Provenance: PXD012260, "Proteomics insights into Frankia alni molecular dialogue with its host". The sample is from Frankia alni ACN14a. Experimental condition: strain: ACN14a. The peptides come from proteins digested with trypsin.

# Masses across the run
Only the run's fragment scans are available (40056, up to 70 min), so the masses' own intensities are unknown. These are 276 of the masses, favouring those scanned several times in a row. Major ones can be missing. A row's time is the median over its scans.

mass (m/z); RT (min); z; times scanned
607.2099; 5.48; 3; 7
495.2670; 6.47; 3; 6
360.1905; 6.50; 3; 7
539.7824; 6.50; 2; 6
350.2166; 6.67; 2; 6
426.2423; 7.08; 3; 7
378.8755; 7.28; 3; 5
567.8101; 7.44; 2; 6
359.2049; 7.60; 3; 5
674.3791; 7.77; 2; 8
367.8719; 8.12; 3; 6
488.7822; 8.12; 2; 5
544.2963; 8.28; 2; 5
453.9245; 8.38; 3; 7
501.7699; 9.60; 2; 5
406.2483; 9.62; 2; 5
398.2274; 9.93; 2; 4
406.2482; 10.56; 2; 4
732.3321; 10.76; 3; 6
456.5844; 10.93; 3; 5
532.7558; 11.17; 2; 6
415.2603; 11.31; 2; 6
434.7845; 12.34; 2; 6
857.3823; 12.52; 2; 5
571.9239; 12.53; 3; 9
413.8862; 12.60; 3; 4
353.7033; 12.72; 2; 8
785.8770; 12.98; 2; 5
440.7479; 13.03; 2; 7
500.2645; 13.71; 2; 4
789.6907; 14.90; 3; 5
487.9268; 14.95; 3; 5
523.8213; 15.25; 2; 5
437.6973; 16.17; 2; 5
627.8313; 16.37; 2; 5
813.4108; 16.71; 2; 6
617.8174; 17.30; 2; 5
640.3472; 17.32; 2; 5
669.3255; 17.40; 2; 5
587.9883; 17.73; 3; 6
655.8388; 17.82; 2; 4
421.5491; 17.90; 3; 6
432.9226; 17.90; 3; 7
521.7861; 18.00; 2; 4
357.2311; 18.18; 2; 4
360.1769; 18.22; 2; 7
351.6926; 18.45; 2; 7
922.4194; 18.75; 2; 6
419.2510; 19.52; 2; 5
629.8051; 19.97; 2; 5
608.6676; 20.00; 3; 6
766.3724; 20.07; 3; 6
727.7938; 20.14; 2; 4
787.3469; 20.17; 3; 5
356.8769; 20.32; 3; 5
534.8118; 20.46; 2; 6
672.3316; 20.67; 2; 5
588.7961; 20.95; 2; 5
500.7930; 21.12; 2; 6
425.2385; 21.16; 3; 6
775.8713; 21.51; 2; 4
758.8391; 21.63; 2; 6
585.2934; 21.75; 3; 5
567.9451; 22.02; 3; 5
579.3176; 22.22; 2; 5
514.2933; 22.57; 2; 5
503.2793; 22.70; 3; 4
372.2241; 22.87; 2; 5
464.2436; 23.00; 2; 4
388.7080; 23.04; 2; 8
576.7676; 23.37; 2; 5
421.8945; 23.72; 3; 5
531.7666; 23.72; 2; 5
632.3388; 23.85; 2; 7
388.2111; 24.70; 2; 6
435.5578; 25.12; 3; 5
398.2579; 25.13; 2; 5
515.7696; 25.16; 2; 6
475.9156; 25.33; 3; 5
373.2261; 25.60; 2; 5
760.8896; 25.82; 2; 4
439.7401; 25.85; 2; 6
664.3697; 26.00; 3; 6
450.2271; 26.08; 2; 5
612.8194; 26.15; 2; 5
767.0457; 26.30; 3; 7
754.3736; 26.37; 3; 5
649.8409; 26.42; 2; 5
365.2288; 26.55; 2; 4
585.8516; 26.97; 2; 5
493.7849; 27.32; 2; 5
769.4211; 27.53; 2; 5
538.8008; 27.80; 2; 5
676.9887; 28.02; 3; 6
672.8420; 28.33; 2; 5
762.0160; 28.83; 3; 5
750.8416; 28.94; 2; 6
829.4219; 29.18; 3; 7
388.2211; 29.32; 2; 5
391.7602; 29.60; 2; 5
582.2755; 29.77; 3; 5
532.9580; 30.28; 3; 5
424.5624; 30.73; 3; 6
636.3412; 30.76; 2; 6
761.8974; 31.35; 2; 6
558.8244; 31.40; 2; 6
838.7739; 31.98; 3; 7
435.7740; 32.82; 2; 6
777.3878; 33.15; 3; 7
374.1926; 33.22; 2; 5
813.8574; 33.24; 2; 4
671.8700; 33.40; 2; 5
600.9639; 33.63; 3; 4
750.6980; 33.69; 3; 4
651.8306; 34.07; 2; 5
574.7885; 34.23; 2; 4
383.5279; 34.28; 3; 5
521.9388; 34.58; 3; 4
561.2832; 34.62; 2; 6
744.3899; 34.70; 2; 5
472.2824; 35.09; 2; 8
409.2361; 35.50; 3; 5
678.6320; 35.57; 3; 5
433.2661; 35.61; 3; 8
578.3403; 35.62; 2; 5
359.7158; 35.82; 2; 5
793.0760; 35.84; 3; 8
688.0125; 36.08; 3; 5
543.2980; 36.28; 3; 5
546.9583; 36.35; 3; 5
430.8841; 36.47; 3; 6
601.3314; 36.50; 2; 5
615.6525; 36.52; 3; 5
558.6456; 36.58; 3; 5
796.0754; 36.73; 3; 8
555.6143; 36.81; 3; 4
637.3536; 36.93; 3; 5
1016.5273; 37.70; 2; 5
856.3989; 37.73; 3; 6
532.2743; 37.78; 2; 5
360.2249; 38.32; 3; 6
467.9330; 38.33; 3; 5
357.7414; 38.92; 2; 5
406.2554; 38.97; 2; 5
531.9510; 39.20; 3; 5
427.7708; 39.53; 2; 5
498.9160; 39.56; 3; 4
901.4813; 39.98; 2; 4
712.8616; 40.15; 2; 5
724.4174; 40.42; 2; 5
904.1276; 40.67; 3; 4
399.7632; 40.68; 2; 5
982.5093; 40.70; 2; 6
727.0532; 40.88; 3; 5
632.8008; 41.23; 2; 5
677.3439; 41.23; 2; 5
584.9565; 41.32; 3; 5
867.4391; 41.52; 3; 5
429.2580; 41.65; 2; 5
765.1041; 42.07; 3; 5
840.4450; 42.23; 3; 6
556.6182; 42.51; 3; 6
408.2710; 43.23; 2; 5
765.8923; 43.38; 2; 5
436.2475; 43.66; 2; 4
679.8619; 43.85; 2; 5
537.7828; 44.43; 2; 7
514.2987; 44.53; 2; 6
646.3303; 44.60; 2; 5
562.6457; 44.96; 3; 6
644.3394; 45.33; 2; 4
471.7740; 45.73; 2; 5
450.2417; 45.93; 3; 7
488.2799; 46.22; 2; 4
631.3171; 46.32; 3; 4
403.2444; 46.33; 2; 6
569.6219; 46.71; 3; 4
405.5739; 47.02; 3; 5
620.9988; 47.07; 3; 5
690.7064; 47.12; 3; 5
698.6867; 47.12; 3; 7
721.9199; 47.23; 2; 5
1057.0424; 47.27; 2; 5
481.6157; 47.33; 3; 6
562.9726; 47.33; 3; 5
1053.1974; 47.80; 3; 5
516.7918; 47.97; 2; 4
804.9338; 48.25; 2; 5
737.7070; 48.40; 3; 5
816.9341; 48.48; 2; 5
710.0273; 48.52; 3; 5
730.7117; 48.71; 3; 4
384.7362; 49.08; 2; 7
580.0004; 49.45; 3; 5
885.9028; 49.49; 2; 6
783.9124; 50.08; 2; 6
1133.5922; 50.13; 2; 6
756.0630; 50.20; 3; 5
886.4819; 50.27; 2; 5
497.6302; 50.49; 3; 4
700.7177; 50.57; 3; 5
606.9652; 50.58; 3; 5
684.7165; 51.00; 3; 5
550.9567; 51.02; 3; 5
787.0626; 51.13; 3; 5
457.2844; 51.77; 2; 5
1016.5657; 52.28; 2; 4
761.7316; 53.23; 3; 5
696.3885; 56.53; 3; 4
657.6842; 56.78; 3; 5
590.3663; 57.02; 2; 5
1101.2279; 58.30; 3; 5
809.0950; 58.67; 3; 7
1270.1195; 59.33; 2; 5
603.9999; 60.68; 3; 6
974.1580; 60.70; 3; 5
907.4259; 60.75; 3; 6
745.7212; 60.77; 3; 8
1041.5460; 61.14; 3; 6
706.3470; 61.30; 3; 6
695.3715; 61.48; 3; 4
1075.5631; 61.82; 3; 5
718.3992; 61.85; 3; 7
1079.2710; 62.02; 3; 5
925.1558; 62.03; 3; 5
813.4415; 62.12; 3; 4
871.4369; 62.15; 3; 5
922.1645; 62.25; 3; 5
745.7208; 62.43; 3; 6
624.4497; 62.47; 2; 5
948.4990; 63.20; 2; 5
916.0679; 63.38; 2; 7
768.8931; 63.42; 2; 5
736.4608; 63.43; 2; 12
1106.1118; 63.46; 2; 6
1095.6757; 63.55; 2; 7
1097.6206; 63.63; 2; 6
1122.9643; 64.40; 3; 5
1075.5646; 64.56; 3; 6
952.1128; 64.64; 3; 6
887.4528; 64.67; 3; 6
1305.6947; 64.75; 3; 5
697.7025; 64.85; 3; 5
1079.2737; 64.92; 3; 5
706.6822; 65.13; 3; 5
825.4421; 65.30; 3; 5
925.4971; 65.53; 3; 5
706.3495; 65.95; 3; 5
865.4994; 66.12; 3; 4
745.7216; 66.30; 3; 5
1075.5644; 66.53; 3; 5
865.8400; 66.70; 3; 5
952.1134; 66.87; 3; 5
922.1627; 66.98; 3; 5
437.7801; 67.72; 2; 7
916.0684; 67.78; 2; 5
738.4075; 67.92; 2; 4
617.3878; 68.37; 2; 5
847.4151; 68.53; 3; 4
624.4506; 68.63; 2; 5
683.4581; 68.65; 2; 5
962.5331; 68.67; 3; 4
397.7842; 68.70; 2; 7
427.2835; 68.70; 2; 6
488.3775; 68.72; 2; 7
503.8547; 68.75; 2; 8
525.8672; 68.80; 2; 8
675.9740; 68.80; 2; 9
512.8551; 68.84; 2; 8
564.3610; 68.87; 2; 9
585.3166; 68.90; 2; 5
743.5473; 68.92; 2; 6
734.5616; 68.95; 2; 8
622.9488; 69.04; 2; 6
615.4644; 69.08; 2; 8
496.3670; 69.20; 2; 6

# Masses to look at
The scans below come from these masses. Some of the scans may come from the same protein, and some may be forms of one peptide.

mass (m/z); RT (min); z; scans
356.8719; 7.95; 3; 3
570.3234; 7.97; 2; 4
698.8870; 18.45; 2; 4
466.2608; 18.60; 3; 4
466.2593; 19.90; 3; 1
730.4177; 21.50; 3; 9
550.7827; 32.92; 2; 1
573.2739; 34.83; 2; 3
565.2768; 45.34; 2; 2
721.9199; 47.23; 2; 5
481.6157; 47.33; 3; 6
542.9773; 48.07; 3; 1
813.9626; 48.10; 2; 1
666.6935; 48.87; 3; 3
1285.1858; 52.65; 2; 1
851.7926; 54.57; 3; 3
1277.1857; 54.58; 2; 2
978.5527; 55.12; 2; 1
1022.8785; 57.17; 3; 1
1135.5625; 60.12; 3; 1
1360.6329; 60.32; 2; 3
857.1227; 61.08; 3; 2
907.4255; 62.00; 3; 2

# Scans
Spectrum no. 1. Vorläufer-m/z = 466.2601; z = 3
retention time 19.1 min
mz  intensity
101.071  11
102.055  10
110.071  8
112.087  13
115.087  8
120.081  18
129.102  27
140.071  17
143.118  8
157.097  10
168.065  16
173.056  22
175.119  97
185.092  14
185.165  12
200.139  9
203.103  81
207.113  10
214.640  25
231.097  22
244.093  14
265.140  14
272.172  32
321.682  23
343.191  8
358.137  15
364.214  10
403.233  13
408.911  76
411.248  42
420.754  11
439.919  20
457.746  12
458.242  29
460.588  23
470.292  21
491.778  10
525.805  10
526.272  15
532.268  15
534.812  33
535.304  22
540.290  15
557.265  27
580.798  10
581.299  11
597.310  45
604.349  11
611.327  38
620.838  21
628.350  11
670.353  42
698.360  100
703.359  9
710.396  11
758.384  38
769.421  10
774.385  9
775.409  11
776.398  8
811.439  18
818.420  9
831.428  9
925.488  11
Fragment matches:
| m/z | ion |
|---|---|
| 102.055 | imm. E |
| 112.087 | imm. R-NH3 |
| 173.056 | b2 |
| 175.119 | y1 |
| 214.640 | y3++ |
| 272.172 | y2 |
| 364.214 | y6++ |
| 408.911 | y10+++ |
| 411.248 | y3-NH3 |
| 420.754 | y7++ |
| 460.588 | precursor-NH3+++ |
| 470.292 | y8++ |
| 525.805 | y9-H2O++ |
| 534.812 | y9++ |
| 540.290 | y4-NH3 |
| 557.265 | b5 |
| 604.349 | y10-NH3++ |
| 611.327 | y5-NH3 |
| 628.350 | y5 |
| 670.353 | b6 |
| 710.396 | y6-NH3 |
| 769.421 | b7 |
ID: GDREVLVAERPR (99%)
Source protein: Molecular chaperone Hsp18 (Small heat shock protein) (Hsp18, Q0RIJ5)
Likely co-fragmented peptide: TEDGANITADHVR, 3+, precursor 466.89. Ions: b2 231.097, y4 526.272, y5 597.310, y6 698.360, y7 811.439, y8 925.488

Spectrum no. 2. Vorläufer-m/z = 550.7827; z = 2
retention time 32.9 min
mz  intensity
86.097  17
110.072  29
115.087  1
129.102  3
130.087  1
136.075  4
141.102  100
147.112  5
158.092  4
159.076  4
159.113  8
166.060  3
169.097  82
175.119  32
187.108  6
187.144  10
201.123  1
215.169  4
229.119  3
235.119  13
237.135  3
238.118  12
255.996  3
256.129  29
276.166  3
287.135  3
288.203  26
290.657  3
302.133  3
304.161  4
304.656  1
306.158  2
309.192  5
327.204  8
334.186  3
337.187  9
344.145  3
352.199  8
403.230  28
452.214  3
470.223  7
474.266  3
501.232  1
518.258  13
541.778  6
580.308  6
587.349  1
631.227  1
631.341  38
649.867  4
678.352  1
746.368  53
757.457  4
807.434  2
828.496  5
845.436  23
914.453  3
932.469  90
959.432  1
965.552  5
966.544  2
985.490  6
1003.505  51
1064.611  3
Fragment matches:
| m/z | ion |
|---|---|
| 86.097 | imm. L/I |
| 141.102 | a2 |
| 158.092 | y1-NH3 |
| 159.076 | internal AS |
| 159.113 | internal SV-CO |
| 169.097 | b2 |
| 175.119 | y1 |
| 187.108 | internal SV |
| 201.123 | internal DL-CO |
| 229.119 | internal DL |
| 238.118 | b3-H2O |
| 256.129 | b3 |
| 287.135 | y2-NH3 |
| 302.133 | internal SVD |
| 304.161 | y2 |
| 337.187 | b4-H2O |
| 344.145 | internal DLD |
| 403.230 | y3 |
| 452.214 | b5-H2O |
| 470.223 | b5 |
| 501.232 | y4-NH3 |
| 518.258 | y4 |
| 541.778 | precursor-H2O++ |
| 631.341 | y5 |
| 746.368 | y6 |
| 845.436 | y7 |
| 914.453 | y8-H2O |
| 932.469 | y8 |
| 985.490 | y9-H2O |
| 1003.505 | y9 |
ID: PASVDLDVER (99%)
Source protein: Molecular chaperone Hsp18 (Small heat shock protein) (Hsp18, Q0RIJ5)

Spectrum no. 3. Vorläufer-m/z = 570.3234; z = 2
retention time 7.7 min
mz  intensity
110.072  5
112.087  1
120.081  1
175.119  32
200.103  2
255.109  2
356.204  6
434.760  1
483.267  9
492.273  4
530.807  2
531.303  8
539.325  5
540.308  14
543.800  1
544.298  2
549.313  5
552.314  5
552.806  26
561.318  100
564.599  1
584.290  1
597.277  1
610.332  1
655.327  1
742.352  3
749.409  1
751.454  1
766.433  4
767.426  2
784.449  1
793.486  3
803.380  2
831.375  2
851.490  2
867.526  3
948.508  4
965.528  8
Fragment matches:
| m/z | ion |
|---|---|
| 112.087 | imm. R-NH3 |
| 175.119 | y1 |
| 200.103 | b2 |
| 356.204 | b3 |
| 483.267 | b9++ |
| 561.318 | precursor-H2O++ |
| 610.332 | internal PALRGD |
| 766.433 | y7-H2O |
| 784.449 | y7 |
| 793.486 | b7 |
| 948.508 | b9-NH3 |
| 965.528 | b9 |
ID: AQRPALRGDR (90%)
Source protein: Molecular chaperone Hsp18 (Small heat shock protein) (Hsp18, Q0RIJ5)
Likely co-fragmented peptide: GRGNPDSFHSASHGAGR, 3+, precursor 570.60. Ions: y6 584.290, b6 597.277, y7 655.327, b8 831.375

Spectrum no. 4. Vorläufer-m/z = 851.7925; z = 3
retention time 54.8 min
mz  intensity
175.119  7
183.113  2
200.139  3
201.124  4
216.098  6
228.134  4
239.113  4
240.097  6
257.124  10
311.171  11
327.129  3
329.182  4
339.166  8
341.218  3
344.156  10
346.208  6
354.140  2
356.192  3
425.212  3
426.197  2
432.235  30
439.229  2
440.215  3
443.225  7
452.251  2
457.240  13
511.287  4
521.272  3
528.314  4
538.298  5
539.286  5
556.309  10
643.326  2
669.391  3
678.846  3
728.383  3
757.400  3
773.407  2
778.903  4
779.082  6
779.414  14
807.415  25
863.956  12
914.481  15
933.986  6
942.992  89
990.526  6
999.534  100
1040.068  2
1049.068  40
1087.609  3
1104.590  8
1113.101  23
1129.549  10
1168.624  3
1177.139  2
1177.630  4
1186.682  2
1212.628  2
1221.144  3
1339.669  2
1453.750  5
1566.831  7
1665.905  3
Fragment matches:
| m/z | ion |
|---|---|
| 175.119 | y1 |
| 183.113 | b2-H2O |
| 200.139 | internal QV-CO |
| 201.124 | b2 |
| 216.098 | internal SQ |
| 228.134 | internal QV |
| 257.124 | internal QQ |
| 311.171 | b3-H2O |
| 329.182 | b3 |
| 341.218 | internal QVL |
| 344.156 | internal SQQ |
| 356.192 | internal QQV |
| 432.235 | y3 |
| 439.229 | b4-H2O |
| 440.215 | b4-NH3 |
| 443.225 | internal SQQV |
| 457.240 | b4 |
| 528.314 | a5 |
| 538.298 | b5-H2O |
| 539.286 | b5-NH3 |
| 556.309 | b5 |
| 643.326 | y11++ |
| 669.391 | b6 |
| 678.846 | y12++ |
| 728.383 | y13++ |
| 757.400 | y6 |
| 778.903 | y14++ |
| 807.415 | y15++ |
| 863.956 | y16++ |
| 914.481 | y17++ |
| 933.986 | y18-H2O++ |
| 942.992 | y18++ |
| 990.526 | y19-H2O++ |
| 999.534 | y19++ |
| 1040.068 | y20-H2O++ |
| 1049.068 | y20++ |
| 1104.590 | y21-NH3++ |
| 1113.101 | y21++ |
| 1129.549 | y10 |
| 1168.624 | y22-NH3++ |
| 1339.669 | y12-NH3 |
ID: LSQQVLGTLGTVARPSGMPIDAWR (99%)
Source protein: Molecular chaperone Hsp18 (Small heat shock protein) (Hsp18, Q0RIJ5)

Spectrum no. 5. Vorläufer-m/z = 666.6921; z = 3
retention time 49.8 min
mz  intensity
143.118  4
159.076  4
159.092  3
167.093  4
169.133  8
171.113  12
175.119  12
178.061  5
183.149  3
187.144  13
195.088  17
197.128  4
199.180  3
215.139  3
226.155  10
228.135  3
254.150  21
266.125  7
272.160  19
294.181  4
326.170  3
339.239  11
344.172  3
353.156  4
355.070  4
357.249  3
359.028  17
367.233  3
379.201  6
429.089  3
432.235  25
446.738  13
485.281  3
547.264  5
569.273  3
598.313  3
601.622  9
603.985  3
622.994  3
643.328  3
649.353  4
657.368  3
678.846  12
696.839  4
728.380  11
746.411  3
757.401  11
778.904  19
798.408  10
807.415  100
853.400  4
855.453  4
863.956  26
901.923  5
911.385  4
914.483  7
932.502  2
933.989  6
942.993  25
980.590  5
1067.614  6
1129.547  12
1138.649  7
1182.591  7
Relative to scan 4, this peptide measures about 555.30 Da lighter. The peaks in common include scan 4's y11++, y12++, y13++, y14++, y15++, y16++, y17++ and y18++.
Fragment matches:
| m/z | ion |
|---|---|
| 143.118 | a2 |
| 159.076 | internal GT |
| 159.092 | imm. W |
| 171.113 | b2 |
| 175.119 | y1 |
| 187.144 | internal TL-CO |
| 197.128 | internal TL-H2O |
| 215.139 | internal TL |
| 254.150 | b3-H2O |
| 272.160 | b3 |
| 326.170 | internal PID |
| 344.172 | y2-NH3 |
| 367.233 | b4-H2O |
| 379.201 | y6++ |
| 432.235 | y3 |
| 547.264 | y4 |
| 643.328 | y11++ |
| 678.846 | y12++ |
| 728.380 | y13++ |
| 757.401 | y6 |
| 778.904 | y14++ |
| 798.408 | y15-H2O++ |
| 807.415 | y15++ |
| 863.956 | y16++ |
| 914.483 | y17++ |
| 933.989 | y18-H2O++ |
| 942.993 | y18++ |
| 1129.547 | y10 |
ID: LGTLGTVARPSGMPIDAWR (99%)
Source protein: Molecular chaperone Hsp18 (Small heat shock protein) (Hsp18, Q0RIJ5)

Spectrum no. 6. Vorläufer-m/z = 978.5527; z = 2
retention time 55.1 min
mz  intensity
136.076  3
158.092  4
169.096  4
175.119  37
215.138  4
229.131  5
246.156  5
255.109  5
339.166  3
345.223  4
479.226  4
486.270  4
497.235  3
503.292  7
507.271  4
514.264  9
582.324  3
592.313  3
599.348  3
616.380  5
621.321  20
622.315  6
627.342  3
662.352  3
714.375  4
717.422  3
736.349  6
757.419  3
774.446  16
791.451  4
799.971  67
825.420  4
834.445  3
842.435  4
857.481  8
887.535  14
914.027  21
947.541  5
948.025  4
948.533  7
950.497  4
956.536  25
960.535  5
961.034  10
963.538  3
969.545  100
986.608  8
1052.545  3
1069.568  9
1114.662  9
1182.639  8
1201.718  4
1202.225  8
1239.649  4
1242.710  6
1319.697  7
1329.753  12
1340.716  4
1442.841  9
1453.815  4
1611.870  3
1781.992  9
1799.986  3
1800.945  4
Fragment matches:
| m/z | ion |
|---|---|
| 158.092 | y1-NH3 |
| 175.119 | y1 |
| 215.138 | a2 |
| 229.131 | y2-NH3 |
| 246.156 | y2 |
| 345.223 | y3 |
| 486.270 | y5-NH3 |
| 497.235 | b4-NH3 |
| 503.292 | y5 |
| 514.264 | b4 |
| 599.348 | y6-NH3 |
| 616.380 | y6 |
| 627.342 | b5 |
| 662.352 | b12-NH3++ |
| 714.375 | b6 |
| 717.422 | y7 |
| 757.419 | y8-NH3 |
| 774.446 | y8 |
| 791.451 | y15-NH3++ |
| 799.971 | y15++ |
| 825.420 | b7-NH3 |
| 842.435 | b7 |
| 857.481 | y16++ |
| 887.535 | y9 |
| 914.027 | y17++ |
| 969.545 | precursor-H2O++ |
| 986.608 | y10 |
| 1052.545 | b9-NH3 |
| 1069.568 | b9 |
| 1114.662 | y11 |
| 1182.639 | b10 |
| 1239.649 | b11 |
| 1242.710 | y12 |
| 1329.753 | y13 |
| 1340.716 | b12 |
| 1442.841 | y14 |
| 1453.815 | b13 |
| 1611.870 | b15 |
| 1781.992 | b17 |
ID: ELDRLSQQVLGTLGTVAR (99%)
Source protein: Molecular chaperone Hsp18 (Small heat shock protein) (Hsp18, Q0RIJ5)

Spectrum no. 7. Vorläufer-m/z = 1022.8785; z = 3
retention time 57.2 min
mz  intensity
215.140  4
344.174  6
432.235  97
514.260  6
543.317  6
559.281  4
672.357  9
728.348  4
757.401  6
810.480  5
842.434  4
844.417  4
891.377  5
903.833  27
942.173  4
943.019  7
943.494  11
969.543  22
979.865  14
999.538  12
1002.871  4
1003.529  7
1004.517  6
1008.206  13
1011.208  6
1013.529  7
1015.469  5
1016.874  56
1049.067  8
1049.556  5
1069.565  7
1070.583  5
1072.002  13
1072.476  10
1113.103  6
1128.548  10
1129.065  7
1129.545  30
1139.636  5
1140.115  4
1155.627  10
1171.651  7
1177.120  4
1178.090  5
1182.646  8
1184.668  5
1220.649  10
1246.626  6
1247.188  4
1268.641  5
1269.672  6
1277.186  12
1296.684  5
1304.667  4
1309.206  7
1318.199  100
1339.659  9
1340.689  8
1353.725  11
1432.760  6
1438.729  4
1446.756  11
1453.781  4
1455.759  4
Compared with scan 4, this peptide measures about 513.26 Da heavier. Recurring here: that scan's y3, y6, y10, y19++, y20++ and y21++. Shifted by that mass: scan 4's b3 to 842.434 (b7 here), b5 to 1069.565 (b9 here), b6 to 1182.646 (b10 here).
Fragment matches:
| m/z | ion |
|---|---|
| 215.140 | a2 |
| 344.174 | y2-NH3 |
| 432.235 | y3 |
| 514.260 | b4 |
| 757.401 | y6 |
| 842.434 | b7 |
| 942.173 | y26+++ |
| 969.543 | b18++ |
| 979.865 | y27+++ |
| 999.538 | y19++ |
| 1015.469 | y9-NH3 |
| 1016.874 | precursor-H2O+++ |
| 1049.067 | y20++ |
| 1069.565 | b9 |
| 1113.103 | y21++ |
| 1129.545 | y10 |
| 1155.627 | b22++ |
| 1177.120 | y22++ |
| 1182.646 | b10 |
| 1220.649 | y23++ |
| 1268.641 | y11-NH3 |
| 1277.186 | y24++ |
| 1309.206 | b25-H2O++ |
| 1318.199 | b25++ |
| 1339.659 | y12-NH3 |
| 1353.725 | b26++ |
| 1438.729 | y13-NH3 |
| 1446.756 | b27++ |
| 1453.781 | b13 |
| 1455.759 | y13 |
ID: ELDRLSQQVLGTLGTVARPSGMPIDAWR (99%)
Source protein: Molecular chaperone Hsp18 (Small heat shock protein) (Hsp18, Q0RIJ5)

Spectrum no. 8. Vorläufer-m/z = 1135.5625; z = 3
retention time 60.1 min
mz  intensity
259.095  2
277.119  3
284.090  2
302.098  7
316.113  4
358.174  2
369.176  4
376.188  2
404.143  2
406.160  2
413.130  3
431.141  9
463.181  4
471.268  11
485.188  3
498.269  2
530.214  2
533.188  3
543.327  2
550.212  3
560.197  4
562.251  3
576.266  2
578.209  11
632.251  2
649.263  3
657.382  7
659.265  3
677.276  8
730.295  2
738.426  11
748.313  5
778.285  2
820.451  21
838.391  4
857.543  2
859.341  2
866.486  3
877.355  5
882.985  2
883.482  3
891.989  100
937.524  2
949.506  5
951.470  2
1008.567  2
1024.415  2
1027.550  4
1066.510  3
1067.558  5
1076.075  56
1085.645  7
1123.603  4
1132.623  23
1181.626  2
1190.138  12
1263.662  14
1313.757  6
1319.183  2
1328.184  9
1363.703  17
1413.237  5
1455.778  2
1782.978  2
Fragment matches:
| m/z | ion |
|---|---|
| 259.095 | internal EE |
| 277.119 | internal EF |
| 284.090 | b3-H2O |
| 302.098 | b3 |
| 316.113 | internal GEE |
| 358.174 | internal EFV-H2O |
| 369.176 | internal PGVD |
| 376.188 | internal EFV |
| 406.160 | internal EEF |
| 413.130 | b4-H2O |
| 431.141 | b4 |
| 463.181 | internal GEEF |
| 543.327 | y9++ |
| 550.212 | a5 |
| 560.197 | b5-H2O |
| 578.209 | b5 |
| 657.382 | y11++ |
| 659.265 | b6-H2O |
| 677.276 | b6 |
| 730.295 | b7-H2O |
| 748.313 | b7 |
| 857.543 | y7 |
| 859.341 | b8-H2O |
| 877.355 | b8 |
| 882.985 | y16-H2O++ |
| 883.482 | y16-NH3++ |
| 891.989 | y16++ |
| 949.506 | y17++ |
| 1024.415 | b9 |
| 1027.550 | y19++ |
| 1067.558 | y20-NH3++ |
| 1076.075 | y20++ |
| 1085.645 | y9 |
| 1123.603 | y21-H2O++ |
| 1132.623 | y21++ |
| 1181.626 | y22-NH3++ |
| 1190.138 | y22++ |
| 1263.662 | y23++ |
| 1313.757 | y11 |
| 1319.183 | y24-H2O++ |
| 1328.184 | y24++ |
| 1363.703 | y25++ |
| 1413.237 | y26++ |
| 1782.978 | y16 |
ID: DGEEFVAEFDLPGVDPASVDLDVERNVLTVR at M+2 (99%)
Source protein: Molecular chaperone Hsp18 (Small heat shock protein) (Hsp18, Q0RIJ5)

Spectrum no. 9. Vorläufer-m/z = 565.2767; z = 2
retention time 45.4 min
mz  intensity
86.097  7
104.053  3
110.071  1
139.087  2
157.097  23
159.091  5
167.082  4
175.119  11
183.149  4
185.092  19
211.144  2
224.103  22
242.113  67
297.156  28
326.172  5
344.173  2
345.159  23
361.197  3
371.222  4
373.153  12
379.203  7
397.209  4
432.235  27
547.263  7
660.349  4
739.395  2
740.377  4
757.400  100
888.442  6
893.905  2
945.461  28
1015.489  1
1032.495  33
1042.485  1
Against scan 5, the neutral mass is about 868.52 Da lighter. The peaks in common include that scan's y1, y3, y4, y6 and y6++.
Fragment matches:
| m/z | ion |
|---|---|
| 86.097 | imm. L/I |
| 104.053 | imm. M |
| 157.097 | a2 |
| 159.091 | imm. W |
| 167.082 | b2-H2O |
| 175.119 | y1 |
| 183.149 | internal PI-CO |
| 185.092 | b2 |
| 211.144 | internal PI |
| 224.103 | b3-H2O |
| 242.113 | b3 |
| 326.172 | internal PID |
| 344.173 | y2-NH3 |
| 345.159 | a4 |
| 361.197 | y2 |
| 373.153 | b4 |
| 379.203 | y6++ |
| 397.209 | internal PIDA |
| 432.235 | y3 |
| 547.263 | y4 |
| 660.349 | y5 |
| 739.395 | y6-H2O |
| 740.377 | y6-NH3 |
| 757.400 | y6 |
| 888.442 | y7 |
| 945.461 | y8 |
| 1032.495 | y9 |
ID: PSGMPIDAWR (99%)
Source protein: Molecular chaperone Hsp18 (Small heat shock protein) (Hsp18, Q0RIJ5)

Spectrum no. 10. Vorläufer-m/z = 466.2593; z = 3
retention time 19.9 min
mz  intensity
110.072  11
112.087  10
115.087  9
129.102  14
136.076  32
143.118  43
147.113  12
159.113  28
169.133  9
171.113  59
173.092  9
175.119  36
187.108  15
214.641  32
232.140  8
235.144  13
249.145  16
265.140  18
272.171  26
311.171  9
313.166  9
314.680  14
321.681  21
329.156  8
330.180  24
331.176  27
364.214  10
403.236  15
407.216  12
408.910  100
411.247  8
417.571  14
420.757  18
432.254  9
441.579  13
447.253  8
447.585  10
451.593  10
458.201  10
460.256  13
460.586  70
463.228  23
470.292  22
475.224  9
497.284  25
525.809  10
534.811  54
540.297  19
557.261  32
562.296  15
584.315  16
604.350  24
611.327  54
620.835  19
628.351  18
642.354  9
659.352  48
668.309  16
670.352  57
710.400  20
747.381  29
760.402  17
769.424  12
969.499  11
Same precursor as scan 1. The peaks in common include scan 1's y2, y3++, y5, y6++, y7++, y8++, y9++ and y10+++.
Fragment matches:
| m/z | ion |
|---|---|
| 112.087 | imm. R-NH3 |
| 143.118 | internal VA-CO |
| 171.113 | internal VA |
| 175.119 | y1 |
| 214.641 | y3++ |
| 272.171 | y2 |
| 314.680 | y5++ |
| 329.156 | b3 |
| 364.214 | y6++ |
| 408.910 | y10+++ |
| 411.247 | y3-NH3 |
| 420.757 | y7++ |
| 447.253 | y11+++ |
| 447.585 | y11+++ iso1 |
| 458.201 | b4 |
| 460.256 | precursor-H2O+++ |
| 460.586 | precursor-NH3+++ |
| 470.292 | y8++ |
| 525.809 | y9-H2O++ |
| 534.811 | y9++ |
| 540.297 | y4-NH3 |
| 557.261 | b5 |
| 604.350 | y10-NH3++ |
| 611.327 | y5-NH3 |
| 628.351 | y5 |
| 642.354 | a6 |
| 670.352 | b6 |
| 710.400 | y6-NH3 |
| 769.424 | b7 |
| 969.499 | b9 |
ID: GDREVLVAERPR (99%)
Source protein: Molecular chaperone Hsp18 (Small heat shock protein) (Hsp18, Q0RIJ5)

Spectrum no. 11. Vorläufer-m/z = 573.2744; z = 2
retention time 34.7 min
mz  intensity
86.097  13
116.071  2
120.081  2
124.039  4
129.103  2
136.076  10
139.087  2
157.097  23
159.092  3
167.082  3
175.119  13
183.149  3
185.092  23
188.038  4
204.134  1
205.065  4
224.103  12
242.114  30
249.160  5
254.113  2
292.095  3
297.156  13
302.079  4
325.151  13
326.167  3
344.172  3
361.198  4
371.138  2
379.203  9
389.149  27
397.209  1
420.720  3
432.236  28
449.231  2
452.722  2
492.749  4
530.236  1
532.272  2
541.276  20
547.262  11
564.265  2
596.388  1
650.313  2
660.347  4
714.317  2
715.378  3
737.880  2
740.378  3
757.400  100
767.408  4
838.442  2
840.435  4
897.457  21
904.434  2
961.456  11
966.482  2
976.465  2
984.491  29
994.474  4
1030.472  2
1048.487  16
Relative to scan 9, this peptide measures about 16.00 Da heavier. Shared peaks include that scan's b3, y1, y2, y3, y4, y5, y6 and y6++. Shifted by that mass: that scan's b4 to 389.149, y7 to 904.434, y8 to 961.456, y9 to 1048.487.
Fragment matches:
| m/z | ion |
|---|---|
| 86.097 | imm. L/I |
| 157.097 | a2 |
| 159.092 | imm. W |
| 167.082 | b2-H2O |
| 175.119 | y1 |
| 185.092 | b2 |
| 205.065 | internal GM[Oxidation] |
| 224.103 | b3-H2O |
| 242.114 | b3 |
| 292.095 | internal SGM[Oxidation] |
| 325.151 | b4-CH4SO |
| 344.172 | y2-NH3 |
| 361.198 | y2 |
| 371.138 | b4-H2O |
| 379.203 | y6++ |
| 389.149 | b4 |
| 397.209 | internal PIDA |
| 420.720 | y7-CH4SO++ |
| 432.236 | y3 |
| 452.722 | y7++ |
| 530.236 | y4-NH3 |
| 541.276 | precursor-CH4SO++ |
| 547.262 | y4 |
| 564.265 | precursor-H2O++ |
| 650.313 | b7-CH4SO |
| 660.347 | y5 |
| 714.317 | b7 |
| 740.378 | y6-NH3 |
| 757.400 | y6 |
| 840.435 | y7-CH4SO |
| 897.457 | y8-CH4SO |
| 904.434 | y7 |
| 961.456 | y8 |
| 984.491 | y9-CH4SO |
| 1030.472 | y9-H2O |
| 1048.487 | y9 |
ID: PSGM[Oxidation]PIDAWR (99%)
Source protein: Molecular chaperone Hsp18 (Small heat shock protein) (Hsp18, Q0RIJ5)

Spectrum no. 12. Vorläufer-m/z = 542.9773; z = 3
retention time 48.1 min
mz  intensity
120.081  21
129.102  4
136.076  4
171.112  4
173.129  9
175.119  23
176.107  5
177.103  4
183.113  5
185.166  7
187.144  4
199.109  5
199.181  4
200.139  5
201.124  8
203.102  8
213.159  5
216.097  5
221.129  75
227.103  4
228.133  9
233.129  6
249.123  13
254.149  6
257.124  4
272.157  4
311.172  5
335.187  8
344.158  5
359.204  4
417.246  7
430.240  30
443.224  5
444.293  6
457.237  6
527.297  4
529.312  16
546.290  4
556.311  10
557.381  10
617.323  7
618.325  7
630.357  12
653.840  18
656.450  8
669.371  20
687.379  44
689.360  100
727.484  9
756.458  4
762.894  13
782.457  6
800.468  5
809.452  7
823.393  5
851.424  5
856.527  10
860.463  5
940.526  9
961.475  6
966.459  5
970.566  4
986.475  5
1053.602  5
Compared with scan 4, this peptide measures about 926.45 Da lighter. Shared peaks include that scan's b2, b4 and b5. Moved by the same mass: scan 4's y10 to 203.102 (y2 here).
Fragment matches:
| m/z | ion |
|---|---|
| 173.129 | a2 |
| 183.113 | b2-H2O |
| 201.124 | b2 |
| 203.102 | y2 |
| 311.172 | b3-H2O |
| 335.187 | y7-H2O++ |
| 344.158 | internal SQQ |
| 359.204 | y3 |
| 430.240 | y4 |
| 443.224 | internal SQQV |
| 457.237 | b4 |
| 529.312 | y5 |
| 556.311 | b5 |
| 630.357 | y6 |
| 669.371 | y7-H2O |
| 687.379 | y7 |
| 782.457 | y8-H2O |
| 800.468 | y8 |
| 809.452 | b8-H2O |
| 940.526 | y10-H2O |
| 1053.602 | y11-H2O |
ID: LSQQVLGTLGTVARPS (99%)
Source protein: Molecular chaperone Hsp18 (Small heat shock protein) (Hsp18, Q0RIJ5)

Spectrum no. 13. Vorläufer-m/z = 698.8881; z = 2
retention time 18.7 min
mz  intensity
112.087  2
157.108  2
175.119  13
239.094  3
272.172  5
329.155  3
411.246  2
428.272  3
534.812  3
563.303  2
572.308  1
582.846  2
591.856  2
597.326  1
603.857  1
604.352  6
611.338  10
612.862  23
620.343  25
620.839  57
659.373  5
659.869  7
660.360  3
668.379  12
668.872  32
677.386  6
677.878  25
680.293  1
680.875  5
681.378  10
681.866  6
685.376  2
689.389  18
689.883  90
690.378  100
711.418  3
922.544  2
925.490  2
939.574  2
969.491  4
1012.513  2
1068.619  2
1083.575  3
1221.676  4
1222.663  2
The same neutral mass as scan 1, in a different charge state and at about the same time. Shared peaks include scan 1's y1, y2 and y9++.
Fragment matches:
| m/z | ion |
|---|---|
| 112.087 | imm. R-NH3 |
| 157.108 | y1-H2O |
| 175.119 | y1 |
| 272.172 | y2 |
| 329.155 | b3 |
| 411.246 | y3-NH3 |
| 428.272 | y3 |
| 534.812 | y9++ |
| 563.303 | b10++ |
| 603.857 | y10-H2O++ |
| 604.352 | y10-NH3++ |
| 612.862 | y10++ |
| 689.883 | precursor-H2O++ |
| 690.378 | precursor-NH3++ |
| 922.544 | y8-NH3 |
| 939.574 | y8 |
| 969.491 | b9 |
| 1068.619 | y9 |
| 1222.663 | b11 |
ID: GDREVLVAERPR (99%)
Source protein: Molecular chaperone Hsp18 (Small heat shock protein) (Hsp18, Q0RIJ5)

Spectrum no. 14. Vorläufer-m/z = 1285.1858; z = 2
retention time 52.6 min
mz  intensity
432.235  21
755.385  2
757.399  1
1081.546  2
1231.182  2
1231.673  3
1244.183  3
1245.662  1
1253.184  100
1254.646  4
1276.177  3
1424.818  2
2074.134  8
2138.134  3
Against scan 11, this peptide measures about 1423.82 Da heavier. Shared peaks include scan 11's y3 and y6. Shifted by that mass: that scan's b7 to 2138.134 (b21 here).
Fragment matches:
| m/z | ion |
|---|---|
| 432.235 | y3 |
| 757.399 | y6 |
| 1081.546 | y10-CH4SO |
| 1253.184 | precursor-CH4SO++ |
| 1276.177 | precursor-H2O++ |
| 1424.818 | b14 |
| 2074.134 | b21-CH4SO |
| 2138.134 | b21 |
ID: LSQQVLGTLGTVARPSGM[Oxidation]PIDAWR (60%)
Source protein: Molecular chaperone Hsp18 (Small heat shock protein) (Hsp18, Q0RIJ5), if the peptide is right

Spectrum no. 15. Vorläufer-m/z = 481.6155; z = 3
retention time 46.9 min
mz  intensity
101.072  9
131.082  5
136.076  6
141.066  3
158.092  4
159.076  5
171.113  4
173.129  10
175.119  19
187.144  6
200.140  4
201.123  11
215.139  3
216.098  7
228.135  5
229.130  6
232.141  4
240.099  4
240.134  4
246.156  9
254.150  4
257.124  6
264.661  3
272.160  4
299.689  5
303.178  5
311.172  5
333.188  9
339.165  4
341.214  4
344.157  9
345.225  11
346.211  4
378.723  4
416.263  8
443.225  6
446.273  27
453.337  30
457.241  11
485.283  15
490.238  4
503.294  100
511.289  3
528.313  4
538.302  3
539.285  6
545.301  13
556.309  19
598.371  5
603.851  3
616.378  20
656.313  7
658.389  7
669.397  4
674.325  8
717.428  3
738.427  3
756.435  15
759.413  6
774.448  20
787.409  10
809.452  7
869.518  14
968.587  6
Against scan 12, the neutral mass is about 184.09 Da lighter. Shared peaks include that scan's b2, b4 and b5. Shifted by that mass: scan 12's y3 to 175.119 (y1 here), y4 to 246.156 (y2 here), y5 to 345.225 (y3 here), y6 to 446.273 (y4 here), y7 to 503.294 (y5 here).
Fragment matches:
| m/z | ion |
|---|---|
| 101.072 | imm. Q |
| 131.082 | internal GT-CO |
| 141.066 | internal GT-H2O |
| 158.092 | y1-NH3 |
| 159.076 | internal GT |
| 171.113 | internal LG |
| 173.129 | a2 |
| 175.119 | y1 |
| 187.144 | internal TL-CO |
| 200.140 | internal QV-CO |
| 201.123 | b2 |
| 215.139 | internal TL |
| 216.098 | internal SQ |
| 228.135 | internal QV |
| 229.130 | y2-NH3 |
| 246.156 | y2 |
| 254.150 | internal LGT-H2O |
| 257.124 | internal QQ |
| 272.160 | internal LGT |
| 299.689 | y6-H2O++ |
| 311.172 | b3-H2O |
| 344.157 | internal SQQ |
| 345.225 | y3 |
| 378.723 | y8-H2O++ |
| 443.225 | internal SQQV |
| 446.273 | y4 |
| 457.241 | b4 |
| 485.283 | y5-H2O |
| 503.294 | y5 |
| 528.313 | a5 |
| 538.302 | b5-H2O |
| 539.285 | b5-NH3 |
| 556.309 | b5 |
| 598.371 | y6-H2O |
| 616.378 | y6 |
| 669.397 | b6 |
| 717.428 | y7 |
| 756.435 | y8-H2O |
| 774.448 | y8 |
| 809.452 | b8-H2O |
| 869.518 | y9-H2O |
| 968.587 | y10-H2O |
ID: LSQQVLGTLGTVAR (99%)
Source protein: Molecular chaperone Hsp18 (Small heat shock protein) (Hsp18, Q0RIJ5)

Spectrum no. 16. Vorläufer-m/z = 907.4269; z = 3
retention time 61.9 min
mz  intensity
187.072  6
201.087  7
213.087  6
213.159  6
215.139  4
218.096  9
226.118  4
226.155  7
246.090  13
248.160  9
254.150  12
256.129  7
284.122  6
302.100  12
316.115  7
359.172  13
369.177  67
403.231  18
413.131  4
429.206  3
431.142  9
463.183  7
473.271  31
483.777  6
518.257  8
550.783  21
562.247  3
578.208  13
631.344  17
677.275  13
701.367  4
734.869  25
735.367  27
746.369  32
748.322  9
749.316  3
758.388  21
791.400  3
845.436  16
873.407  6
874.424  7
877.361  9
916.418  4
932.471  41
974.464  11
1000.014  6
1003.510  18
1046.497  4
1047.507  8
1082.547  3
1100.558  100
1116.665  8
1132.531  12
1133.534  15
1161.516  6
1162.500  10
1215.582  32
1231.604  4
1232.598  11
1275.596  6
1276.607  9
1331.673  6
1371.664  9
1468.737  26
Relative to scan 2, this peptide measures about 1619.71 Da heavier. Shared peaks include scan 2's y3, y4, y5, y6, y7, y8 and y9.
Fragment matches:
| m/z | ion |
|---|---|
| 187.072 | internal GE |
| 201.087 | internal AE |
| 213.087 | internal DP |
| 254.150 | internal PGV |
| 256.129 | internal PAS |
| 284.122 | internal DPA |
| 302.100 | b3 |
| 316.115 | internal GEE |
| 369.177 | internal PGVD |
| 403.231 | y3 |
| 413.131 | b4-H2O |
| 431.142 | b4 |
| 463.183 | internal GEEF |
| 518.257 | y4 |
| 550.783 | y10++ |
| 578.208 | b5 |
| 631.344 | y5 |
| 677.275 | b6 |
| 734.869 | y14++ |
| 735.367 | y14++ iso1 |
| 746.369 | y6 |
| 748.322 | b7 |
| 791.400 | y15++ |
| 845.436 | y7 |
| 877.361 | b8 |
| 932.471 | y8 |
| 1003.510 | y9 |
| 1082.547 | y10-H2O |
| 1100.558 | y10 |
| 1215.582 | y11 |
| 1371.664 | y13 |
| 1468.737 | y14 |
ID: DGEEFVAEFDLPGVDPASVDLDVER (99%)
Source protein: Molecular chaperone Hsp18 (Small heat shock protein) (Hsp18, Q0RIJ5)
Likely co-fragmented peptide: NMITGAAQMDGAILVVSATDGPMPQTK, 3+, precursor 906.45. Ions: b2 246.090, y2 248.160, y4 473.271, y6 701.367, y7 758.388, y9 974.464, y11 1132.531, y12 1231.604

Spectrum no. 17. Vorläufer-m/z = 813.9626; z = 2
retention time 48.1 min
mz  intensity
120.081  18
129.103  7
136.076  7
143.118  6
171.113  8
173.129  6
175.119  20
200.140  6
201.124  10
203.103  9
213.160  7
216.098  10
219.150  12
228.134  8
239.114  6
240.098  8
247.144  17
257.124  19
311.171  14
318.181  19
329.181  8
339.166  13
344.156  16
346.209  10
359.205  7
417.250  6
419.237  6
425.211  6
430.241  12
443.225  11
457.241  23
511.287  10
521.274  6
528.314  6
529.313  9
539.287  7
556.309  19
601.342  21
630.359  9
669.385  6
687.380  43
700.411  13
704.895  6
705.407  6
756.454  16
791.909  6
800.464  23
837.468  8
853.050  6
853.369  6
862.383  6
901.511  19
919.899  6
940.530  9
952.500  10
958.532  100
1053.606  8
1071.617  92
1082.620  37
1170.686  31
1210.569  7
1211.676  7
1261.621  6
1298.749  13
Same neutral mass as scan 12, in a different charge state and at about the same time. Recurring here: that scan's b5, y2, y3, y4, y5, y6, y7 and y8.
Fragment matches:
| m/z | ion |
|---|---|
| 143.118 | internal LG-CO |
| 171.113 | internal LG |
| 173.129 | a2 |
| 200.140 | internal QV-CO |
| 201.124 | b2 |
| 203.103 | y2 |
| 213.160 | internal VL |
| 216.098 | internal SQ |
| 228.134 | internal QV |
| 257.124 | internal QQ |
| 311.171 | b3-H2O |
| 329.181 | b3 |
| 344.156 | internal SQQ |
| 359.205 | y3 |
| 430.241 | y4 |
| 443.225 | internal SQQV |
| 457.241 | b4 |
| 528.314 | a5 |
| 529.313 | y5 |
| 539.287 | b5-NH3 |
| 556.309 | b5 |
| 630.359 | y6 |
| 687.380 | y7 |
| 704.895 | y14-H2O++ |
| 800.464 | y8 |
| 901.511 | y9 |
| 958.532 | y10 |
| 1053.606 | y11-H2O |
| 1071.617 | y11 |
| 1170.686 | y12 |
| 1298.749 | y13 |
ID: LSQQVLGTLGTVARPS (99%)
Source protein: Molecular chaperone Hsp18 (Small heat shock protein) (Hsp18, Q0RIJ5)

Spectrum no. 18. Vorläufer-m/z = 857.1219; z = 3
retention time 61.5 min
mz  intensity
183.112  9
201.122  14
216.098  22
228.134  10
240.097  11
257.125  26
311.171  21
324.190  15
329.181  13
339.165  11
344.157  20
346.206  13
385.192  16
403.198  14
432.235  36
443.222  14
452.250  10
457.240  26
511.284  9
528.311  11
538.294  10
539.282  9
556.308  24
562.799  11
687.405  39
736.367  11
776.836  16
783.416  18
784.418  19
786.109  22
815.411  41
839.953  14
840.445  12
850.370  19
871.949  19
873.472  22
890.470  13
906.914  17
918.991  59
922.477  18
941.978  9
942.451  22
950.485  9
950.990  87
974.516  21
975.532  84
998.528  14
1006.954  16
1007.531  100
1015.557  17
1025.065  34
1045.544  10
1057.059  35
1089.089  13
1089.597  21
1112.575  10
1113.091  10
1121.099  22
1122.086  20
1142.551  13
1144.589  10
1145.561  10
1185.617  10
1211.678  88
Against scan 4, the neutral mass is about 15.99 Da heavier. The peaks in common include that scan's b2, b3, b4, b5 and y3. Shifted by that mass, divided by the ion's charge: scan 4's y13++ to 736.367, y15++ to 815.411, y16++ to 871.949, y17++ to 922.477, y18++ to 950.990.
Fragment matches:
| m/z | ion |
|---|---|
| 183.112 | b2-H2O |
| 201.122 | b2 |
| 311.171 | b3-H2O |
| 329.181 | b3 |
| 344.157 | internal SQQ |
| 432.235 | y3 |
| 443.222 | internal SQQV |
| 457.240 | b4 |
| 528.311 | a5 |
| 538.294 | b5-H2O |
| 539.282 | b5-NH3 |
| 556.308 | b5 |
| 736.367 | y13++ |
| 783.416 | y15-CH4SO++ |
| 815.411 | y15++ |
| 839.953 | y16-CH4SO++ |
| 871.949 | y16++ |
| 918.991 | y18-CH4SO++ |
| 922.477 | y17++ |
| 941.978 | y18-H2O++ |
| 950.990 | y18++ |
| 975.532 | y19-CH4SO++ |
| 998.528 | y19-H2O++ |
| 1007.531 | y19++ |
| 1025.065 | y20-CH4SO++ |
| 1057.059 | y20++ |
| 1089.089 | y21-CH4SO++ |
| 1089.597 | y21-CH4SO++ iso1 |
| 1112.575 | y21-NH3++ |
| 1121.099 | y21++ |
ID: LSQQVLGTLGTVARPSGM[Oxidation]PIDAWR (90%)
Source protein: Molecular chaperone Hsp18 (Small heat shock protein) (Hsp18, Q0RIJ5)

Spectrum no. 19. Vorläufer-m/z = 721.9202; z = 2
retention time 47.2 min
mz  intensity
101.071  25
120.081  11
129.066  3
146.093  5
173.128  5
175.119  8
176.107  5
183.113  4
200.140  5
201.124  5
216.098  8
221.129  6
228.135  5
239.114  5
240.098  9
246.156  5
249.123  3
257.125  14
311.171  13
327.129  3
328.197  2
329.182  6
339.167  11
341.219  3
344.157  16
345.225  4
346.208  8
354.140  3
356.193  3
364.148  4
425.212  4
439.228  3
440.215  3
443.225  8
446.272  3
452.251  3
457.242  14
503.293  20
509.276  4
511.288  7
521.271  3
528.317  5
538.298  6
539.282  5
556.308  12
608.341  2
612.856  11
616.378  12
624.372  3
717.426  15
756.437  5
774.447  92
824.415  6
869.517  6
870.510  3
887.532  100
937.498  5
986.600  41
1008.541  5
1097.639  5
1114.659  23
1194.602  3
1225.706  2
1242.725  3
Same neutral mass as scan 15, in a different charge state and at about the same time. The peaks in common include scan 15's y1, y2, y3, y4, y5, y6, y7 and y8.
Fragment matches:
| m/z | ion |
|---|---|
| 101.071 | imm. Q |
| 173.128 | a2 |
| 175.119 | y1 |
| 183.113 | b2-H2O |
| 200.140 | internal QV-CO |
| 201.124 | b2 |
| 216.098 | internal SQ |
| 228.135 | internal QV |
| 246.156 | y2 |
| 257.125 | internal QQ |
| 311.171 | b3-H2O |
| 328.197 | y3-NH3 |
| 329.182 | b3 |
| 341.219 | internal QVL |
| 344.157 | internal SQQ |
| 345.225 | y3 |
| 356.193 | internal QQV |
| 439.228 | b4-H2O |
| 440.215 | b4-NH3 |
| 443.225 | internal SQQV |
| 446.272 | y4 |
| 457.242 | b4 |
| 503.293 | y5 |
| 528.317 | a5 |
| 538.298 | b5-H2O |
| 539.282 | b5-NH3 |
| 556.308 | b5 |
| 612.856 | y12-H2O++ |
| 616.378 | y6 |
| 717.426 | y7 |
| 756.437 | y8-H2O |
| 774.447 | y8 |
| 869.517 | y9-H2O |
| 870.510 | y9-NH3 |
| 887.532 | y9 |
| 986.600 | y10 |
| 1097.639 | y11-NH3 |
| 1114.659 | y11 |
| 1242.725 | y12 |
ID: LSQQVLGTLGTVAR (99%)
Source protein: Molecular chaperone Hsp18 (Small heat shock protein) (Hsp18, Q0RIJ5)

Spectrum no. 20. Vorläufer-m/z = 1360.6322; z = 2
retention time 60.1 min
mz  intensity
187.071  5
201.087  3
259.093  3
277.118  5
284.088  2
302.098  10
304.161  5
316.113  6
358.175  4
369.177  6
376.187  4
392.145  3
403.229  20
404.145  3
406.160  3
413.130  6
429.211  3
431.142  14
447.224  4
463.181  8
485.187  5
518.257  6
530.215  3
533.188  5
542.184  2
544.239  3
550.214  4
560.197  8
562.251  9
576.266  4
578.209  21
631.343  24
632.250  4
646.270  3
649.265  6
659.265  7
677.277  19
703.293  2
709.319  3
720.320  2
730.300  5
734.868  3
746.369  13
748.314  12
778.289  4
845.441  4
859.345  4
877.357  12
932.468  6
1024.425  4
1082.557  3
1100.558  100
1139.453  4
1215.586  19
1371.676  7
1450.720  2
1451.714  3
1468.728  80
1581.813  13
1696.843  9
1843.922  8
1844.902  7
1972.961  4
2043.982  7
The same neutral mass as scan 16, in a different charge state, but 2 min earlier. Recurring here: that scan's y6, y7, y8, y10, y11, y13, y14 and y14++.
Fragment matches:
| m/z | ion |
|---|---|
| 187.071 | internal GE |
| 201.087 | internal AE |
| 259.093 | internal EE |
| 277.118 | internal EF |
| 284.088 | b3-H2O |
| 302.098 | b3 |
| 304.161 | y2 |
| 316.113 | internal GEE |
| 358.175 | internal EFV-H2O |
| 369.177 | internal PGVD |
| 376.187 | internal EFV |
| 392.145 | internal EFD |
| 403.229 | y3 |
| 406.160 | internal EEF |
| 413.130 | b4-H2O |
| 431.142 | b4 |
| 447.224 | internal EFVA |
| 463.181 | internal GEEF |
| 518.257 | y4 |
| 550.214 | a5 |
| 560.197 | b5-H2O |
| 578.209 | b5 |
| 631.343 | y5 |
| 659.265 | b6-H2O |
| 677.277 | b6 |
| 720.320 | a7 |
| 730.300 | b7-H2O |
| 734.868 | y14++ |
| 746.369 | y6 |
| 748.314 | b7 |
| 845.441 | y7 |
| 859.345 | b8-H2O |
| 877.357 | b8 |
| 932.468 | y8 |
| 1024.425 | b9 |
| 1082.557 | y10-H2O |
| 1100.558 | y10 |
| 1139.453 | b10 |
| 1215.586 | y11 |
| 1371.676 | y13 |
| 1450.720 | y14-H2O |
| 1451.714 | y14-NH3 |
| 1468.728 | y14 |
| 1581.813 | y15 |
| 1696.843 | y16 |
| 1843.922 | y17 |
| 1972.961 | y18 |
| 2043.982 | y19 |
ID: DGEEFVAEFDLPGVDPASVDLDVER (99%)
Source protein: Molecular chaperone Hsp18 (Small heat shock protein) (Hsp18, Q0RIJ5)

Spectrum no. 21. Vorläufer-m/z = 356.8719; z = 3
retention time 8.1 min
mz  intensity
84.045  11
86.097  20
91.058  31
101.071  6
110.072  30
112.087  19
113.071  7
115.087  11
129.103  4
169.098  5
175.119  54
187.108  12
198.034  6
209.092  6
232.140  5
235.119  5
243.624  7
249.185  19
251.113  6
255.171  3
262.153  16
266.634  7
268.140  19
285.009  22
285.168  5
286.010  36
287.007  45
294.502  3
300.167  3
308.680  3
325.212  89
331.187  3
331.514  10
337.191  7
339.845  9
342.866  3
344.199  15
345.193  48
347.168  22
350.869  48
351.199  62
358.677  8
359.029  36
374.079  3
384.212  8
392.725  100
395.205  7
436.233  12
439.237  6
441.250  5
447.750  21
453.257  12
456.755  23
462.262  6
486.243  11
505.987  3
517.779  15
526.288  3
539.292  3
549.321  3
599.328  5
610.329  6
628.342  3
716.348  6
Compared with scan 3, the neutral mass is about 71.04 Da lighter. The peaks in common include scan 3's y1. Moved by the same mass, divided by the ion's charge: that scan's b3 to 285.168 (b2 here), b9++ to 447.750 (b8++ here).
Fragment matches:
| m/z | ion |
|---|---|
| 84.045 | imm. Q-NH3 |
| 86.097 | imm. L/I |
| 101.071 | a1 |
| 112.087 | imm. R-NH3 |
| 169.098 | internal PA |
| 175.119 | y1 |
| 243.624 | y4-NH3++ |
| 262.153 | y7+++ |
| 268.140 | b2-NH3 |
| 285.168 | b2 |
| 300.167 | y5-NH3++ |
| 308.680 | y5++ |
| 344.199 | y6++ |
| 347.168 | y3 |
| 350.869 | precursor-H2O+++ |
| 351.199 | precursor-NH3+++ |
| 384.212 | y7-NH3++ |
| 392.725 | y7++ |
| 436.233 | b4-NH3 |
| 439.237 | b8-NH3++ |
| 447.750 | b8++ |
| 453.257 | b4 |
| 462.262 | y8-NH3++ |
| 486.243 | y4-NH3 |
| 549.321 | b5-NH3 |
| 599.328 | y5-NH3 |
| 610.329 | internal PALRGD |
ID: QRPALRGDR (99%)
Source protein: Molecular chaperone Hsp18 (Small heat shock protein) (Hsp18, Q0RIJ5)

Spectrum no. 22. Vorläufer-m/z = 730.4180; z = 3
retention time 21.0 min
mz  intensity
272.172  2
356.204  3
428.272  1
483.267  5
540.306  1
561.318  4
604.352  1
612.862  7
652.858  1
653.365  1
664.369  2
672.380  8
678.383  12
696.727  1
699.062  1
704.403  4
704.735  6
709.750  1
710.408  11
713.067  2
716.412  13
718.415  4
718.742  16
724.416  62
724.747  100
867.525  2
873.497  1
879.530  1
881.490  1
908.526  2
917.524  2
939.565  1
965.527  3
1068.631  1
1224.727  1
Relative to scan 13, the neutral mass is about 792.47 Da heavier. Recurring here: scan 13's y2, y3, y8 and y10++.
Fragment matches:
| m/z | ion |
|---|---|
| 272.172 | y2 |
| 356.204 | b3 |
| 428.272 | y3 |
| 483.267 | b9++ |
| 561.318 | b10++ |
| 604.352 | y10-NH3++ |
| 612.862 | y10++ |
| 724.416 | precursor-H2O+++ |
| 724.747 | precursor-NH3+++ |
| 881.490 | b16++ |
| 908.526 | y16-H2O++ |
| 917.524 | y16++ |
| 939.565 | y8 |
| 965.527 | b9 |
| 1224.727 | y10 |
ID: AQRPALRGDREVLVAERPR (90%)
Source protein: Molecular chaperone Hsp18 (Small heat shock protein) (Hsp18, Q0RIJ5)

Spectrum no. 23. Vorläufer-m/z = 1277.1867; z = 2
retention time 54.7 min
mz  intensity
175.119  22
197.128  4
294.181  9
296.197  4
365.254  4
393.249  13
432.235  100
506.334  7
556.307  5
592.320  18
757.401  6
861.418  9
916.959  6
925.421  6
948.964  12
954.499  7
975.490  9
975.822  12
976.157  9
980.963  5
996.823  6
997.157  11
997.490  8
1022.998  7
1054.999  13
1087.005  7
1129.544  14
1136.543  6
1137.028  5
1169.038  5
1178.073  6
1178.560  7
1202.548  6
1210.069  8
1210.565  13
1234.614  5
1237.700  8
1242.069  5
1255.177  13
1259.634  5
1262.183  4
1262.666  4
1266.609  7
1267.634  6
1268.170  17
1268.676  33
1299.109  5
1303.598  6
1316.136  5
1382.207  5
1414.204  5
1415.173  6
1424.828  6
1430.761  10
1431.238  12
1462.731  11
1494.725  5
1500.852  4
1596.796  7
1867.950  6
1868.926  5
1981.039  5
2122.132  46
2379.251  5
The same neutral mass as scan 4, in a different charge state and at about the same time. Shared peaks include scan 4's b5, y1, y3, y6 and y10.
Fragment matches:
| m/z | ion |
|---|---|
| 175.119 | y1 |
| 432.235 | y3 |
| 556.307 | b5 |
| 757.401 | y6 |
| 1129.544 | y10 |
| 1267.634 | y11-H2O |
| 1268.170 | precursor-H2O++ |
| 1268.676 | precursor-NH3++ |
| 1424.828 | b14 |
| 1596.796 | y15-NH3 |
| 1867.950 | y18-NH3 |
| 1981.039 | y19-NH3 |
| 2122.132 | b21 |
| 2379.251 | b23 |
ID: LSQQVLGTLGTVARPSGMPIDAWR (60%)
Source protein: Molecular chaperone Hsp18 (Small heat shock protein) (Hsp18, Q0RIJ5), if the peptide is right

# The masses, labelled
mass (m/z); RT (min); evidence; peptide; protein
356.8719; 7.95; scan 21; QRPALRGDR; Hsp18
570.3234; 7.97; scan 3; AQRPALRGDR; Hsp18
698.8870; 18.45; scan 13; GDREVLVAERPR; Hsp18
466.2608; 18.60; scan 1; GDREVLVAERPR; Hsp18
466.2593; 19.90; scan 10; GDREVLVAERPR; Hsp18
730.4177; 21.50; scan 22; AQRPALRGDREVLVAERPR; Hsp18
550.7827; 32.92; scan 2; PASVDLDVER; Hsp18
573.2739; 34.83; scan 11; PSGM[Oxidation]PIDAWR; Hsp18
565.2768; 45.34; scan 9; PSGMPIDAWR; Hsp18
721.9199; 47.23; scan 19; LSQQVLGTLGTVAR; Hsp18
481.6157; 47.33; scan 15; LSQQVLGTLGTVAR; Hsp18
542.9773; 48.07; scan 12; LSQQVLGTLGTVARPS; Hsp18
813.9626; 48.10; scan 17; LSQQVLGTLGTVARPS; Hsp18
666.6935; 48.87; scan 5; LGTLGTVARPSGMPIDAWR; Hsp18
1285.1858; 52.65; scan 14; LSQQVLGTLGTVARPSGM[Oxidation]PIDAWR (uncertain); Hsp18, if the peptide is right
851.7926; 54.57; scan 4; LSQQVLGTLGTVARPSGMPIDAWR; Hsp18
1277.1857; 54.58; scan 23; LSQQVLGTLGTVARPSGMPIDAWR (uncertain); Hsp18, if the peptide is right
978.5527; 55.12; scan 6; ELDRLSQQVLGTLGTVAR; Hsp18
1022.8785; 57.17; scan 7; ELDRLSQQVLGTLGTVARPSGMPIDAWR; Hsp18
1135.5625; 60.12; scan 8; DGEEFVAEFDLPGVDPASVDLDVERNVLTVR at M+2; Hsp18
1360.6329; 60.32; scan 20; DGEEFVAEFDLPGVDPASVDLDVER; Hsp18
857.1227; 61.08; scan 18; LSQQVLGTLGTVARPSGM[Oxidation]PIDAWR; Hsp18
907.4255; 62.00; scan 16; DGEEFVAEFDLPGVDPASVDLDVER; Hsp18

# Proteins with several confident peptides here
- Scans 1, 2, 3, 4, 5, 6, 7, 8, 9, 10, 11, 12, 13, 15, 16, 17, 18, 19, 20, 21 and 22: 14 peptides of Molecular chaperone Hsp18 (Small heat shock protein) (Hsp18, Q0RIJ5). These scans cover residues 10-87 of its 143 residues. Scans 14 and 23 may belong here too.